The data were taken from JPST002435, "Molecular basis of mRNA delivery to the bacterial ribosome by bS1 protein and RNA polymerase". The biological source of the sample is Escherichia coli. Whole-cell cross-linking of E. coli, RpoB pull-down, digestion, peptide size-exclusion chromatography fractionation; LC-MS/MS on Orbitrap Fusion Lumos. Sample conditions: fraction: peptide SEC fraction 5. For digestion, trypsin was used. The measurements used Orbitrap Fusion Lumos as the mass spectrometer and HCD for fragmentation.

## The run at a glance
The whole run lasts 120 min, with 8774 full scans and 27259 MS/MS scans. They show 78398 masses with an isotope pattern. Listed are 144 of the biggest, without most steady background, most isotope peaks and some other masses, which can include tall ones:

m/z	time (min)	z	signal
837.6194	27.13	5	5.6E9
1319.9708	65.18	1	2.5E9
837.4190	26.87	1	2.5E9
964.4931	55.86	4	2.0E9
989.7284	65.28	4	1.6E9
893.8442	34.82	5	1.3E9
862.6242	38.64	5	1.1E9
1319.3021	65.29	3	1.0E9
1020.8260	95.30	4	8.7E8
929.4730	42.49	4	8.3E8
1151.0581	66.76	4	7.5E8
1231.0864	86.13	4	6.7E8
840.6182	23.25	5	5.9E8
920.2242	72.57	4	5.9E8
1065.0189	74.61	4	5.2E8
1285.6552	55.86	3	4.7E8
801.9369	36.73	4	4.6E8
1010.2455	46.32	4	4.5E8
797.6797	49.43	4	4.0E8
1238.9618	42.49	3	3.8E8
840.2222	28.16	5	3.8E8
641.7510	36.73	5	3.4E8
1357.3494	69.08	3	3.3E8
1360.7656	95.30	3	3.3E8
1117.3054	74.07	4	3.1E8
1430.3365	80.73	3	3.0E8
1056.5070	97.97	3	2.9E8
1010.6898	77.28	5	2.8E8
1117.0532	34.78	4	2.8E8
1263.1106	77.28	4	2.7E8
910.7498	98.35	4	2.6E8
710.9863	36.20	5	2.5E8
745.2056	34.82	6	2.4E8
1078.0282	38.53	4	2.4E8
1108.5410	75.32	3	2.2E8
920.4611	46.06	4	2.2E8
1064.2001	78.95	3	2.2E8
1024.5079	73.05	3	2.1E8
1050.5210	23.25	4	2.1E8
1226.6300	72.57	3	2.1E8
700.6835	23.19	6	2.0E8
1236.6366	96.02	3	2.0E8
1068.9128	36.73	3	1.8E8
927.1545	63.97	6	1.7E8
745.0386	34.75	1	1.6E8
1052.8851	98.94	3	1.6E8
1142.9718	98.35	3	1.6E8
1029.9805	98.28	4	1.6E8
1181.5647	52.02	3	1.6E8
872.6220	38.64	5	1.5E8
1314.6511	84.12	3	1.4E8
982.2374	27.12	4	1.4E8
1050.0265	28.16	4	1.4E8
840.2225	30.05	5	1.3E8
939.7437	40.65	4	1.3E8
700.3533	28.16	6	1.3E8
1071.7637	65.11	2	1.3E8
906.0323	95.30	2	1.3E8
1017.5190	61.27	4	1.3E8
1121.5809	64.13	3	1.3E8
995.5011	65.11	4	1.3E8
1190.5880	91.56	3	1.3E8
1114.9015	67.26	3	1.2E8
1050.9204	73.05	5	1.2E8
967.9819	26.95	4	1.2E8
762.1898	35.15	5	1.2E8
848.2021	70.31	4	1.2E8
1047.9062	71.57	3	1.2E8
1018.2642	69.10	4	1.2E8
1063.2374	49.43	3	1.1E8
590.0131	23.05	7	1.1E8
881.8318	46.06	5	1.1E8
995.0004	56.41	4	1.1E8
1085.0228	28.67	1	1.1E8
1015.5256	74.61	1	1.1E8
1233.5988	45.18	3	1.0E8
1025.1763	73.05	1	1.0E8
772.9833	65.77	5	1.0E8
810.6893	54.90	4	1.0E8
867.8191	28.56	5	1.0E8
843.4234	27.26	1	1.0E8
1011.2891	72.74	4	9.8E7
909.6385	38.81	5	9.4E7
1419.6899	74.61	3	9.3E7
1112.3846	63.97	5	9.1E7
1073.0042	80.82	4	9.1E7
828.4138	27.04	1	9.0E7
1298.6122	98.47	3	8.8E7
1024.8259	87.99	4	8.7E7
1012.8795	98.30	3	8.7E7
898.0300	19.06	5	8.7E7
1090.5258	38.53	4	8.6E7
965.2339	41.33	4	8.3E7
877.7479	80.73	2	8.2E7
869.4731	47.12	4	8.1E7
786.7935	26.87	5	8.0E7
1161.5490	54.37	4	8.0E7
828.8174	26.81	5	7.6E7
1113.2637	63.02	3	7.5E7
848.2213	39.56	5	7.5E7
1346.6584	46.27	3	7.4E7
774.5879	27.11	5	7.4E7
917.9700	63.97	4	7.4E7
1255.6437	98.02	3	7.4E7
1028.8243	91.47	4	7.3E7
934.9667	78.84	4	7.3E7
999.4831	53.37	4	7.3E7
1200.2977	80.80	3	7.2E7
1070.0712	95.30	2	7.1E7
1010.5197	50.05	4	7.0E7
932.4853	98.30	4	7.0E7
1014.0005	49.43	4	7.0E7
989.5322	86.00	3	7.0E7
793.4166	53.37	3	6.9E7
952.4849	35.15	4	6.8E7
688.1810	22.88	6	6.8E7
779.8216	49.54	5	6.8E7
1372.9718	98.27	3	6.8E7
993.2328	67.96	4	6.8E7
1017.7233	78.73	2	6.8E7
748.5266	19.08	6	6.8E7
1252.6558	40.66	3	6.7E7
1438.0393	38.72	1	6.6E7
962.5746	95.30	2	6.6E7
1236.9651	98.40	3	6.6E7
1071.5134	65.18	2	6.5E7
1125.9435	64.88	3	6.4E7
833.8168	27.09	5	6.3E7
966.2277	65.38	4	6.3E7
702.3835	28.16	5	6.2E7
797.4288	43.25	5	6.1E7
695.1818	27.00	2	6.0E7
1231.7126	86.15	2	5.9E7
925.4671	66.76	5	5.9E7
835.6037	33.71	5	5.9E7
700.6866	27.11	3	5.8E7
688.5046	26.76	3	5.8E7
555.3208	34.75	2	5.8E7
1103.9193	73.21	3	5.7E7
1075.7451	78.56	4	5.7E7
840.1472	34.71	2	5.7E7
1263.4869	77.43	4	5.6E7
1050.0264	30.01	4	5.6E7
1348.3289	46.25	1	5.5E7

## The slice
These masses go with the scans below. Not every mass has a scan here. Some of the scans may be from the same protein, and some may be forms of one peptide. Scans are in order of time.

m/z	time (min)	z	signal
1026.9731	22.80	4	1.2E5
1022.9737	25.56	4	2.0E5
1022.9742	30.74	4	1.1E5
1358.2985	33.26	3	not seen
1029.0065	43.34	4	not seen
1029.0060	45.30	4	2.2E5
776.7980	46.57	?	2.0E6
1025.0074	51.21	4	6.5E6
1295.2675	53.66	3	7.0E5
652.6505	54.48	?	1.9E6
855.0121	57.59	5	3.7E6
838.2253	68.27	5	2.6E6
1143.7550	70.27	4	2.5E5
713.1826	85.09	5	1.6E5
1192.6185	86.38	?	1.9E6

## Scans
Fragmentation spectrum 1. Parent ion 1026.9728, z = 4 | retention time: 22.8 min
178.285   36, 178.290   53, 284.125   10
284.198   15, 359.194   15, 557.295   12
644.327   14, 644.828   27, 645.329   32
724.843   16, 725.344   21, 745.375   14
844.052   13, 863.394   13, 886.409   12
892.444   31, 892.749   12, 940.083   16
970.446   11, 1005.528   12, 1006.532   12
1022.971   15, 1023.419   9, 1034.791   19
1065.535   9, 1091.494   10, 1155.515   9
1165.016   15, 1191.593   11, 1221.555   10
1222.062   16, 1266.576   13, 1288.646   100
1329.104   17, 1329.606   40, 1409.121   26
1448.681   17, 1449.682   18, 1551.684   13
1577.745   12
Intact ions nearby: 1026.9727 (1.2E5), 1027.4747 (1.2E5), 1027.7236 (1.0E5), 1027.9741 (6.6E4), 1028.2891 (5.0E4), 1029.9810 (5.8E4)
Rank 1: VALLSGGGSGHEPM(ox)HC(cam)GYIGQGM(ox)LSGAC(cam)PGEIFTSPTPDK - 0.90
Source protein: PEP-dependent dihydroxyacetone kinase, dihydroxyacetone-binding subunit DhaK (dhaK, P76015)
Peak labels: 359.194 (y3) | 557.295 (y5) | 644.327 (y6) | 745.375 (y7) | 892.444 (y8) | 1005.528 (y9) | 1191.593 (y11) | 1288.646 (y12) | 644.828 (y12(2+)) | 1448.681 (y13) | 724.843 (y13(2+)) | 284.198 (b3) | 1065.535 (b12) | 970.446 (b19(2+)) | 1091.494 (b22(2+)) | 1165.016 (b23(2+)) | 1221.555 (b24(2+)) | 1329.104 (b27(2+)) | 886.409 (b27(3+)) | 1409.121 (b28(2+)) | 284.125 (int PGE) | 645.329 (int PGEIFT) | 725.344 (y13(2+) iso1) | 1006.532 (y9 iso1) | 1222.062 (b24(2+) iso1) | 1329.606 (b27(2+) iso1) | 1449.682 (y13 iso1)

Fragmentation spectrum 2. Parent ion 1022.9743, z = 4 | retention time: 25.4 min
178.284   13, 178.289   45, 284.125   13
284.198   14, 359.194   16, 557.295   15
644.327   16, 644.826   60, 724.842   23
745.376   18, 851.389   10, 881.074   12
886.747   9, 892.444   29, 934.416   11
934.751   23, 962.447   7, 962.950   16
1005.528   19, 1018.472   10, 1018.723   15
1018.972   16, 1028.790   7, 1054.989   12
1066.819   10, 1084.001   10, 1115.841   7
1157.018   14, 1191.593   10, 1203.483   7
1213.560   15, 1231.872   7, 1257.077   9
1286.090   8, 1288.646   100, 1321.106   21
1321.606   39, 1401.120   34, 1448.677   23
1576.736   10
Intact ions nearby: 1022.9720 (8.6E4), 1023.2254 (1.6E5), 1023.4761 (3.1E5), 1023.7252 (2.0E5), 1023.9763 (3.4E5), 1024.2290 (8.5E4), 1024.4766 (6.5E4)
Against scan 1, the neutral mass is about 15.99 Da lighter. Shared peaks include scan 1's y7, y8, y9, y11, y12, y12(2+), y13 and y13(2+). Moved by the same mass, divided by the ion's charge: that scan's b19(2+) to 962.447, b23(2+) to 1157.018, b24(2+) to 1213.560, b27(2+) to 1321.106, b27(3+) to 881.074.
Rank 1: VALLSGGGSGHEPMHC(cam)GYIGQGM(ox)LSGAC(cam)PGEIFTSPTPDK - 0.85 or another sequence or form - 0.15
Source protein: PEP-dependent dihydroxyacetone kinase, dihydroxyacetone-binding subunit DhaK (dhaK, P76015)
Peak labels: 359.194 (y3) | 557.295 (y5) | 644.327 (y6) | 745.376 (y7) | 892.444 (y8) | 1005.528 (y9) | 1191.593 (y11) | 1288.646 (y12) | 644.826 (y12(2+)) | 1448.677 (y13) | 724.842 (y13(2+)) | 1576.736 (y15) | 284.198 (b3) | 962.447 (b19(2+)) | 1054.989 (b21(2+)) | 1157.018 (b23(2+)) | 1213.560 (b24(2+)) | 1257.077 (b25(2+)) | 1321.106 (b27(2+)) | 881.074 (b27(3+)) | 1401.120 (b28(2+)) | 934.416 (b28(3+)) | 1028.790 (b31(3+)) | 1018.472 (parent-18(4+)) | 1018.723 (parent-17(4+)) | 284.125 (int PGE) | 934.751 (b28(3+) iso1) | 962.950 (b19(2+) iso1) | 1018.972 (parent-17(4+) iso1) | 1321.606 (b27(2+) iso1)

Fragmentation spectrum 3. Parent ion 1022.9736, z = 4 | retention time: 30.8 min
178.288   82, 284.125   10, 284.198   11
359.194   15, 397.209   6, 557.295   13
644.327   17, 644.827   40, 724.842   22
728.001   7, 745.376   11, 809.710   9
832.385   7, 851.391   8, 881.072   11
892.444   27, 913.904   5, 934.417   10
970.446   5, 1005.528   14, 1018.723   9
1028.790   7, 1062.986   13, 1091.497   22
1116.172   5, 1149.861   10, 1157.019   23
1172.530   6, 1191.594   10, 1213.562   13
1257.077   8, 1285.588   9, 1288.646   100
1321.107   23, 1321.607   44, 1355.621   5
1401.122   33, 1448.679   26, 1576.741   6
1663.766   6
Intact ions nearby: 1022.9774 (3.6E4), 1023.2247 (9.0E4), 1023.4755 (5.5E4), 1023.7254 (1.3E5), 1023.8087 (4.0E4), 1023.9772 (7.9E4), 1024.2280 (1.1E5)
Same precursor as scan 2, but 5 min later. A modification may sit on another residue here, which would move the fragments between the two sites. The peaks in common include that scan's y8, y9, y11, y12, y12(2+), y13, y13(2+) and y15.
Rank 1: VALLSGGGSGHEPM(ox)HC(cam)GYIGQGMLSGAC(cam)PGEIFTSPTPDK - 0.90
Source protein: PEP-dependent dihydroxyacetone kinase, dihydroxyacetone-binding subunit DhaK (dhaK, P76015)
Peak labels: 359.194 (y3) | 557.295 (y5) | 644.327 (y6) | 745.376 (y7) | 892.444 (y8) | 1005.528 (y9) | 1191.594 (y11) | 1288.646 (y12) | 644.827 (y12(2+)) | 1448.679 (y13) | 724.842 (y13(2+)) | 1576.741 (y15) | 1663.766 (y16) | 284.198 (b3) | 913.904 (b18(2+)) | 970.446 (b19(2+)) | 1062.986 (b21(2+)) | 1091.497 (b22(2+)) | 728.001 (b22(3+)) | 1157.019 (b23(2+)) | 1213.562 (b24(2+)) | 1257.077 (b25(2+)) | 1285.588 (b26(2+)) | 1321.107 (b27(2+)) | 881.072 (b27(3+)) | 1401.122 (b28(2+)) | 934.417 (b28(3+)) | 1028.790 (b31(3+)) | 1018.723 (parent-17(4+)) | 284.125 (int PGE) | 397.209 (int PGEI) | 1321.607 (b27(2+) iso1)

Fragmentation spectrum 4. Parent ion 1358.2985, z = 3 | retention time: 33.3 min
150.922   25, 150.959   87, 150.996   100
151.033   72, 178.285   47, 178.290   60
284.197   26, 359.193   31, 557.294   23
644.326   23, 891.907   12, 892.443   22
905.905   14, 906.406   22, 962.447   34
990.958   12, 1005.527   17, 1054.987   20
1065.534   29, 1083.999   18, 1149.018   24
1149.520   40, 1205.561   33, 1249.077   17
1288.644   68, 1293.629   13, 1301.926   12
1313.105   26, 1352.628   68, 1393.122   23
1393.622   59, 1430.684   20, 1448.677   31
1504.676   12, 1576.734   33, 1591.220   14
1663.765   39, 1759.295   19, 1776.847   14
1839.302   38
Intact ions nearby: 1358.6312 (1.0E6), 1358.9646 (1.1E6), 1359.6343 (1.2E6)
Compared with scan 3, this peptide measures about 15.99 Da lighter. Shared peaks include scan 3's y5, y6, y8, y9, y12, y13, y15 and y16. Moved by the same mass, divided by the ion's charge: scan 3's b18(2+) to 905.905, b19(2+) to 962.447, b21(2+) to 1054.987, b23(2+) to 1149.018, b24(2+) to 1205.561.
Rank 1: VALLSGGGSGHEPMHC(cam)GYIGQGMLSGAC(cam)PGEIFTSPTPDK - 0.90
Source protein: PEP-dependent dihydroxyacetone kinase, dihydroxyacetone-binding subunit DhaK (dhaK, P76015)
Peak labels: 359.193 (y3) | 557.294 (y5) | 644.326 (y6) | 892.443 (y8) | 1005.527 (y9) | 1288.644 (y12) | 1448.677 (y13) | 1576.734 (y15) | 1663.765 (y16) | 1776.847 (y17) | 1504.676 (y28(2+)) | 284.197 (b3) | 1065.534 (b12) | 1293.629 (b14) | 1430.684 (b15) | 905.905 (b18(2+)) | 962.447 (b19(2+)) | 990.958 (b20(2+)) | 1054.987 (b21(2+)) | 1149.018 (b23(2+)) | 1205.561 (b24(2+)) | 1249.077 (b25(2+)) | 1313.105 (b27(2+)) | 1393.122 (b28(2+)) | 1591.220 (b32(2+)) | 1352.628 (parent-17(3+)) | 906.406 (b18(2+) iso1) | 1149.520 (b23(2+) iso1) | 1393.622 (b28(2+) iso1)

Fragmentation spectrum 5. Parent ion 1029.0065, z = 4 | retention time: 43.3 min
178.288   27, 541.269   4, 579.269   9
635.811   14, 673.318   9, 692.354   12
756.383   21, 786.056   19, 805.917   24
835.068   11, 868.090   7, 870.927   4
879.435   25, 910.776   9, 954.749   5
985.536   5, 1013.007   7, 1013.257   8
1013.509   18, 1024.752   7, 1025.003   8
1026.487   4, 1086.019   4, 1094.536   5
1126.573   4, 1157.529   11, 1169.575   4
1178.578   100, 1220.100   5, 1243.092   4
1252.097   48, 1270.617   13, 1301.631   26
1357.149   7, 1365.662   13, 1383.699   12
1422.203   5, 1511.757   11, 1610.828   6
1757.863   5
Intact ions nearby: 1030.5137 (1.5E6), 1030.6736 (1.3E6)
Rank 1: TGDVDGKPAAGGMLLQVM(ox)PAQNAQQDDFDHLATLTETIK - 0.60 or another sequence or form - 0.40
Source protein: 33 kDa chaperonin (hslO, P0A6Y7), if the peptide is right
Peak labels: 1094.536 (y19(2+)) | 1178.578 (y21(2+)) | 786.056 (y21(3+)) | 1252.097 (y22(2+)) | 835.068 (y22(3+)) | 1301.631 (y23(2+)) | 868.090 (y23(3+)) | 1365.662 (y24(2+)) | 910.776 (y24(3+)) | 1422.203 (y25(2+)) | 673.318 (b7) | 1026.487 (b12) | 1157.529 (b13) | 579.269 (b13(2+)) | 1270.617 (b14) | 635.811 (b14(2+)) | 1383.699 (b15) | 692.354 (b15(2+)) | 1511.757 (b16) | 756.383 (b16(2+)) | 1610.828 (b17) | 805.917 (b17(2+)) | 1757.863 (b18) | 879.435 (b18(2+)) | 1086.019 (y19-17(2+)) | 1169.575 (y21-18(2+)) | 1220.100 (y22-64(2+)) | 1243.092 (y22-18(2+)) | 1357.149 (y24-17(2+)) | 870.927 (b18-17(2+)) | 1013.007 (parent-64(4+)) | 1024.752 (parent-17(4+)) | 1013.257 (parent-64(4+) iso1) | 1013.509 (parent-64(4+) iso2) | 1025.003 (parent-17(4+) iso1)

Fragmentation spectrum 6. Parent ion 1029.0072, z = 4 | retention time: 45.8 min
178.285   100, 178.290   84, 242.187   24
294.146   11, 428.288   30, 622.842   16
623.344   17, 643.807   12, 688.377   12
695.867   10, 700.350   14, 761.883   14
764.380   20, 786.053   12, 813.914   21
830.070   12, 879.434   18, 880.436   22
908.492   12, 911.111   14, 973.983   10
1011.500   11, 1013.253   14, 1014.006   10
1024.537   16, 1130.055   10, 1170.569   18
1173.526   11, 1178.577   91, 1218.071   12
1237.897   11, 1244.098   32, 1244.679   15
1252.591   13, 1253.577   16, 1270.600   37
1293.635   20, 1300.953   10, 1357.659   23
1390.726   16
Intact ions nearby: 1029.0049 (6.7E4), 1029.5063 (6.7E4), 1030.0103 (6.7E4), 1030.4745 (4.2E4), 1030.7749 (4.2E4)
Rank 1: TGDVDGKPAAGGM(ox)LLQVMPAQNAQQDDFDHLATLTETIK - 0.60 or another sequence or form - 0.40
Source protein: 33 kDa chaperonin (hslO, P0A6Y7), if the peptide is right
Peak labels: 1130.055 (y20(2+)) | 1178.577 (y21(2+)) | 786.053 (y21(3+)) | 1244.098 (y22(2+)) | 1293.635 (y23(2+)) | 1357.659 (y24(2+)) | 1173.526 (b13) | 643.807 (b14(2+)) | 700.350 (b15(2+)) | 764.380 (b16(2+)) | 813.914 (b17(2+)) | 879.434 (b18(2+)) | 242.187 (y2-18)

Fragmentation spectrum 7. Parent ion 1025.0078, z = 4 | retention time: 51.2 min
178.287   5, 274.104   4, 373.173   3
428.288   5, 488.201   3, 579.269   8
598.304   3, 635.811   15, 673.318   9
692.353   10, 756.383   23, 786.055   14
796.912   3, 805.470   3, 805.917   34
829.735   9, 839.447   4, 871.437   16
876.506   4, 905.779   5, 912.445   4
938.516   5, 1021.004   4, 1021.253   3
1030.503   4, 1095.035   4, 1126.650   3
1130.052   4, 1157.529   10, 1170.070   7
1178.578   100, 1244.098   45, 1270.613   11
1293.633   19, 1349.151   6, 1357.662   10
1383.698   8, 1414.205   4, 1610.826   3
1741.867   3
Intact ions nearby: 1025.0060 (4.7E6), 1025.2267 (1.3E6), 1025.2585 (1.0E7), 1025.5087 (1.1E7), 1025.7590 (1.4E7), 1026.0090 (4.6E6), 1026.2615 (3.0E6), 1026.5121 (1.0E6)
Rank 1: TGDVDGKPAAGGMLLQVMPAQNAQQDDFDHLATLTETIK - 0.90
Source protein: 33 kDa chaperonin (hslO, P0A6Y7)
Peak labels: 805.470 (y7) | 876.506 (y8) | 1126.650 (y10) | 1030.503 (y18(2+)) | 1130.052 (y20(2+)) | 1178.578 (y21(2+)) | 786.055 (y21(3+)) | 1244.098 (y22(2+)) | 829.735 (y22(3+)) | 1293.633 (y23(2+)) | 1357.662 (y24(2+)) | 1414.205 (y25(2+)) | 274.104 (b3) | 373.173 (b4) | 488.201 (b5) | 673.318 (b7) | 912.445 (b10) | 1157.529 (b13) | 579.269 (b13(2+)) | 1270.613 (b14) | 635.811 (b14(2+)) | 1383.698 (b15) | 692.353 (b15(2+)) | 756.383 (b16(2+)) | 1610.826 (b17) | 805.917 (b17(2+)) | 1741.867 (b18) | 871.437 (b18(2+)) | 1170.070 (y21-17(2+)) | 1349.151 (y24-17(2+)) | 796.912 (b17-18(2+))

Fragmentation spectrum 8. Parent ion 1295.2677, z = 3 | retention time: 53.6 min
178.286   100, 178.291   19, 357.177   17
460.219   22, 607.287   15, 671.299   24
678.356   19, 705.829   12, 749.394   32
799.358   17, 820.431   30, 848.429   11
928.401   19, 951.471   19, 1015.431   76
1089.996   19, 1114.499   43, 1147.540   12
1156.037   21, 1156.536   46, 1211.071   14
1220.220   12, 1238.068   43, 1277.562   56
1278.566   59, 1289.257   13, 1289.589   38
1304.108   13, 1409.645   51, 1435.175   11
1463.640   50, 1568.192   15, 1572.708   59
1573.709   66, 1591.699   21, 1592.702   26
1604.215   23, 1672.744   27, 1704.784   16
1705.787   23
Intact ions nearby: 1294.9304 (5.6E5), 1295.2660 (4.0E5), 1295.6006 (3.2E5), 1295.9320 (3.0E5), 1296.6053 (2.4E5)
Rank 1: INELAHAAMTNQDYPTFNFLQWYVSEQHEEEK selected as M+1 - 0.60 or INELAHAAMTNQDYPTFN(deam)FLQWYVSEQHEEEK - 0.20 or INELAHAAMTNQDYPTFNFLQ(deam)WYVSEQHEEEK - 0.05 or another sequence or form - 0.15
Source protein: Bacterial non-heme ferritin (ftnA, P0A9A0)
Peak labels, assuming the first: 671.299 (y5) | 799.358 (y6) | 928.401 (y7) | 1015.431 (y8) | 1114.499 (y9) | 1277.562 (y10) | 1463.640 (y11) | 1591.699 (y12) | 1704.784 (y13) | 1156.037 (y18(2+)) | 357.177 (b3) | 678.356 (b6) | 749.394 (b7) | 820.431 (b8) | 951.471 (b9) | 1409.645 (b13) | 1572.708 (b14) | 1089.996 (b19(2+)) | 1289.257 (parent-17(3+)) | 460.219 (int PTFN) | 607.287 (int PTFNF) | 1156.536 (y18(2+) iso1) | 1278.566 (y10 iso1) | 1289.589 (parent-17(3+) iso1) | 1573.709 (b14 iso1) | 1592.702 (y12 iso1) | 1705.787 (y13 iso1)

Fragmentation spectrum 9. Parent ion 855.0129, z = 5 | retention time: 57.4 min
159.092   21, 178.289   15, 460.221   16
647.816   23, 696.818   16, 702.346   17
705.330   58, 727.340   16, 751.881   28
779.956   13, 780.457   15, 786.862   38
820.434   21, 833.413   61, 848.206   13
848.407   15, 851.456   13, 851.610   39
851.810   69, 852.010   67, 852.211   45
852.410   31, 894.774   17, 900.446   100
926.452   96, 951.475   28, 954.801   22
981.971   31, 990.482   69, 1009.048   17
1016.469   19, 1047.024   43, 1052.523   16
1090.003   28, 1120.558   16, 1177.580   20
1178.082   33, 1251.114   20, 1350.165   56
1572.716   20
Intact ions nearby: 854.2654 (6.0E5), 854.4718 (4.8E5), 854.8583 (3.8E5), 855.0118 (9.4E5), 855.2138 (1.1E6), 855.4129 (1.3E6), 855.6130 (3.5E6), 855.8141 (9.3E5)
Rank 1: INELAHAAMTNQDYPTFNFLQWYVSEQHEEEKLFK - 0.90
Source protein: Bacterial non-heme ferritin (ftnA, P0A9A0)
Peak labels: 702.346 (y11(2+)) | 751.881 (y12(2+)) | 833.413 (y13(2+)) | 926.452 (y14(2+)) | 990.482 (y15(2+)) | 1047.024 (y16(2+)) | 1120.558 (y17(2+)) | 1177.580 (y18(2+)) | 1251.114 (y19(2+)) | 1350.165 (y21(2+)) | 900.446 (y21(3+)) | 954.801 (y22(3+)) | 820.434 (b8) | 951.475 (b9) | 1052.523 (b10) | 647.816 (b12(2+)) | 705.330 (b13(2+)) | 1572.716 (b14) | 786.862 (b14(2+)) | 1016.469 (b18(2+)) | 1090.003 (b19(2+)) | 981.971 (y15-17(2+)) | 696.818 (b13-17(2+)) | 851.610 (parent-17(5+)) | 460.221 (int PTFN) | 159.092 (immonium W) | 851.810 (parent-17(5+) iso1) | 852.010 (parent-17(5+) iso2) | 852.211 (parent-17(5+) iso3) | 1178.082 (y18(2+) iso1)

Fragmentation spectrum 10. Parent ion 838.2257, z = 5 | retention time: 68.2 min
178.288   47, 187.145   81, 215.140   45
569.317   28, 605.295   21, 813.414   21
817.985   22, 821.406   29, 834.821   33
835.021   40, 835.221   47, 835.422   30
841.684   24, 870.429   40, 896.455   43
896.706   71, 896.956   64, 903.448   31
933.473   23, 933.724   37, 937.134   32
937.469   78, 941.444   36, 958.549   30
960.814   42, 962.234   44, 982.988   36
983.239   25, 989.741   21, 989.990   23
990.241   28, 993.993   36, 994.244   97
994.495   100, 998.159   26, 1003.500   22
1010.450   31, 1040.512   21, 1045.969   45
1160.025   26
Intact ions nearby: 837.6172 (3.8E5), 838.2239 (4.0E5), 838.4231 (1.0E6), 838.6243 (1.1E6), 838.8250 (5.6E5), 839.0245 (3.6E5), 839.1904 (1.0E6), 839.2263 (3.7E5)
Rank 1: TLENFGYLIQQATVFGQHVHVGC(cam)ASGDDAIYLLHGLSR - 0.90
Source protein: Putative glutamate--cysteine ligase 2 (ybdK, P77213)
Peak labels: 569.317 (y5) | 958.549 (y8) | 821.406 (y23(3+)) | 870.429 (y24(3+)) | 903.448 (y25(3+)) | 937.134 (y26(3+)) | 960.814 (y27(3+)) | 1003.500 (y28(3+)) | 215.140 (b2) | 605.295 (b5) | 187.145 (a2) | 834.821 (parent-17(5+)) | 835.021 (parent-17(5+) iso1) | 835.221 (parent-17(5+) iso2) | 835.422 (parent-17(5+) iso3) | 937.469 (y26(3+) iso1)

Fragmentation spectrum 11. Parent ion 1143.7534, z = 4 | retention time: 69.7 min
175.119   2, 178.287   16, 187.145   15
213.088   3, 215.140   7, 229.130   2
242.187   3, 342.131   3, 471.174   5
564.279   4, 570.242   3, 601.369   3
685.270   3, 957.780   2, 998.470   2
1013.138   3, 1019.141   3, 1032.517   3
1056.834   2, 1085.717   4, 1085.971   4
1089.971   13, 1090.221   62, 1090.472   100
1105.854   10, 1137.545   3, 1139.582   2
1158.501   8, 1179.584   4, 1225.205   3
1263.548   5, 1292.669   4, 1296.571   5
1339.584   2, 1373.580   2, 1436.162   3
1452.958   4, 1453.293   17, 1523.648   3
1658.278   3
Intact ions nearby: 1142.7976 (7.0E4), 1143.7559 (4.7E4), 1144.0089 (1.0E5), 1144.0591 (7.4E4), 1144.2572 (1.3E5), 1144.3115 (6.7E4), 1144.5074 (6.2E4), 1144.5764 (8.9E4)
Rank 1: TLPDEEVDSILAEDGEIDMHC(cam)DYC(cam)GNHYLFNAMDIAEIR selected as M+1 - 0.35 or TLPDEEVDSILAEDGEIDMHC(cam)DYC(cam)GN(deam)HYLFNAMDIAEIR - 0.20 or another sequence or form - 0.45
A deamidated peptide is hard to tell from a heavier isotope of the unmodified one.
Source protein: 33 kDa chaperonin (hslO, P0A6Y7), if the peptide is right
Peak labels, assuming the first: 175.119 (y1) | 601.369 (y5) | 1032.517 (y9) | 1179.584 (y10) | 1292.669 (y11) | 1452.958 (y37(3+)) | 1089.971 (y37(4+)) | 215.140 (b2) | 187.145 (a2) | 1090.221 (y37(4+) iso1) | 1090.472 (y37(4+) iso2) | 1453.293 (y37(3+) iso1)

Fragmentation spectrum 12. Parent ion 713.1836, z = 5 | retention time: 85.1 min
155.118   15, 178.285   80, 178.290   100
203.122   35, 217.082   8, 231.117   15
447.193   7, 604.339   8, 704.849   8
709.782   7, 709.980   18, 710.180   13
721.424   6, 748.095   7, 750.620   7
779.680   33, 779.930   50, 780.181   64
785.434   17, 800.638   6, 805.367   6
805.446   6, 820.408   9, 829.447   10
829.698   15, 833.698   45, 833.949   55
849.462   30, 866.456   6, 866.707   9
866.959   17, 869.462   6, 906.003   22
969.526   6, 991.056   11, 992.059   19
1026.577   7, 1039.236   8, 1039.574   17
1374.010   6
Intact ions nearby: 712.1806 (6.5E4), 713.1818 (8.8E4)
Rank 1: VMDTPLTLSHAVNMAGLIQATAHWLLTERPFK - 0.60 or another sequence or form - 0.40
Source protein: Putative glutamate--cysteine ligase 2 (ybdK, P77213), if the peptide is right
Peak labels: 785.434 (y13(2+)) | 849.462 (y14(2+)) | 906.003 (y15(2+)) | 604.339 (y15(3+)) | 991.056 (y17(2+)) | 1026.577 (y18(2+)) | 1039.236 (y28(3+)) | 231.117 (b2) | 447.193 (b4) | 203.122 (a2) | 709.782 (parent-17(5+)) | 709.980 (parent-17(5+) iso1) | 710.180 (parent-17(5+) iso2) | 1039.574 (y28(3+) iso1)

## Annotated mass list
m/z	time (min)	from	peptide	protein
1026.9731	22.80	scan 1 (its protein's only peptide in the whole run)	VALLSGGGSGHEPM(ox)HC(cam)GYIGQGM(ox)LSGAC(cam)PGEIFTSPTPDK	dhaK (rests on one peptide)
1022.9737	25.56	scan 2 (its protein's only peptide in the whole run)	VALLSGGGSGHEPMHC(cam)GYIGQGM(ox)LSGAC(cam)PGEIFTSPTPDK	dhaK (rests on one peptide)
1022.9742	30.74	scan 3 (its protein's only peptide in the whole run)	VALLSGGGSGHEPM(ox)HC(cam)GYIGQGMLSGAC(cam)PGEIFTSPTPDK	dhaK (rests on one peptide)
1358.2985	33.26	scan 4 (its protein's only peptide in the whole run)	VALLSGGGSGHEPMHC(cam)GYIGQGMLSGAC(cam)PGEIFTSPTPDK	dhaK (rests on one peptide)
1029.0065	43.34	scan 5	TGDVDGKPAAGGMLLQVM(ox)PAQNAQQDDFDHLATLTETIK (uncertain)	hslO, if the peptide is right
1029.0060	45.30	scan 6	TGDVDGKPAAGGM(ox)LLQVMPAQNAQQDDFDHLATLTETIK (uncertain)	hslO, if the peptide is right
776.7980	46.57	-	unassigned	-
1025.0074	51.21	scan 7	TGDVDGKPAAGGMLLQVMPAQNAQQDDFDHLATLTETIK	hslO
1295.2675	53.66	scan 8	INELAHAAMTNQDYPTFNFLQWYVSEQHEEEK selected as M+1 (modification uncertain)	ftnA
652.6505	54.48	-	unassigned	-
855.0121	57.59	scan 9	INELAHAAMTNQDYPTFNFLQWYVSEQHEEEKLFK	ftnA
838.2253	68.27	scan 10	TLENFGYLIQQATVFGQHVHVGC(cam)ASGDDAIYLLHGLSR	ybdK
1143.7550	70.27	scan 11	TLPDEEVDSILAEDGEIDMHC(cam)DYC(cam)GNHYLFNAMDIAEIR selected as M+1 (only a guess)	hslO, if the peptide is right
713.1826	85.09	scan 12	VMDTPLTLSHAVNMAGLIQATAHWLLTERPFK (uncertain)	ybdK, if the peptide is right
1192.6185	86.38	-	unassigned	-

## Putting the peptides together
- Scans 8 and 9: 2 peptides of Bacterial non-heme ferritin (ftnA, P0A9A0). These scans cover residues 101-135 of its 165 residues.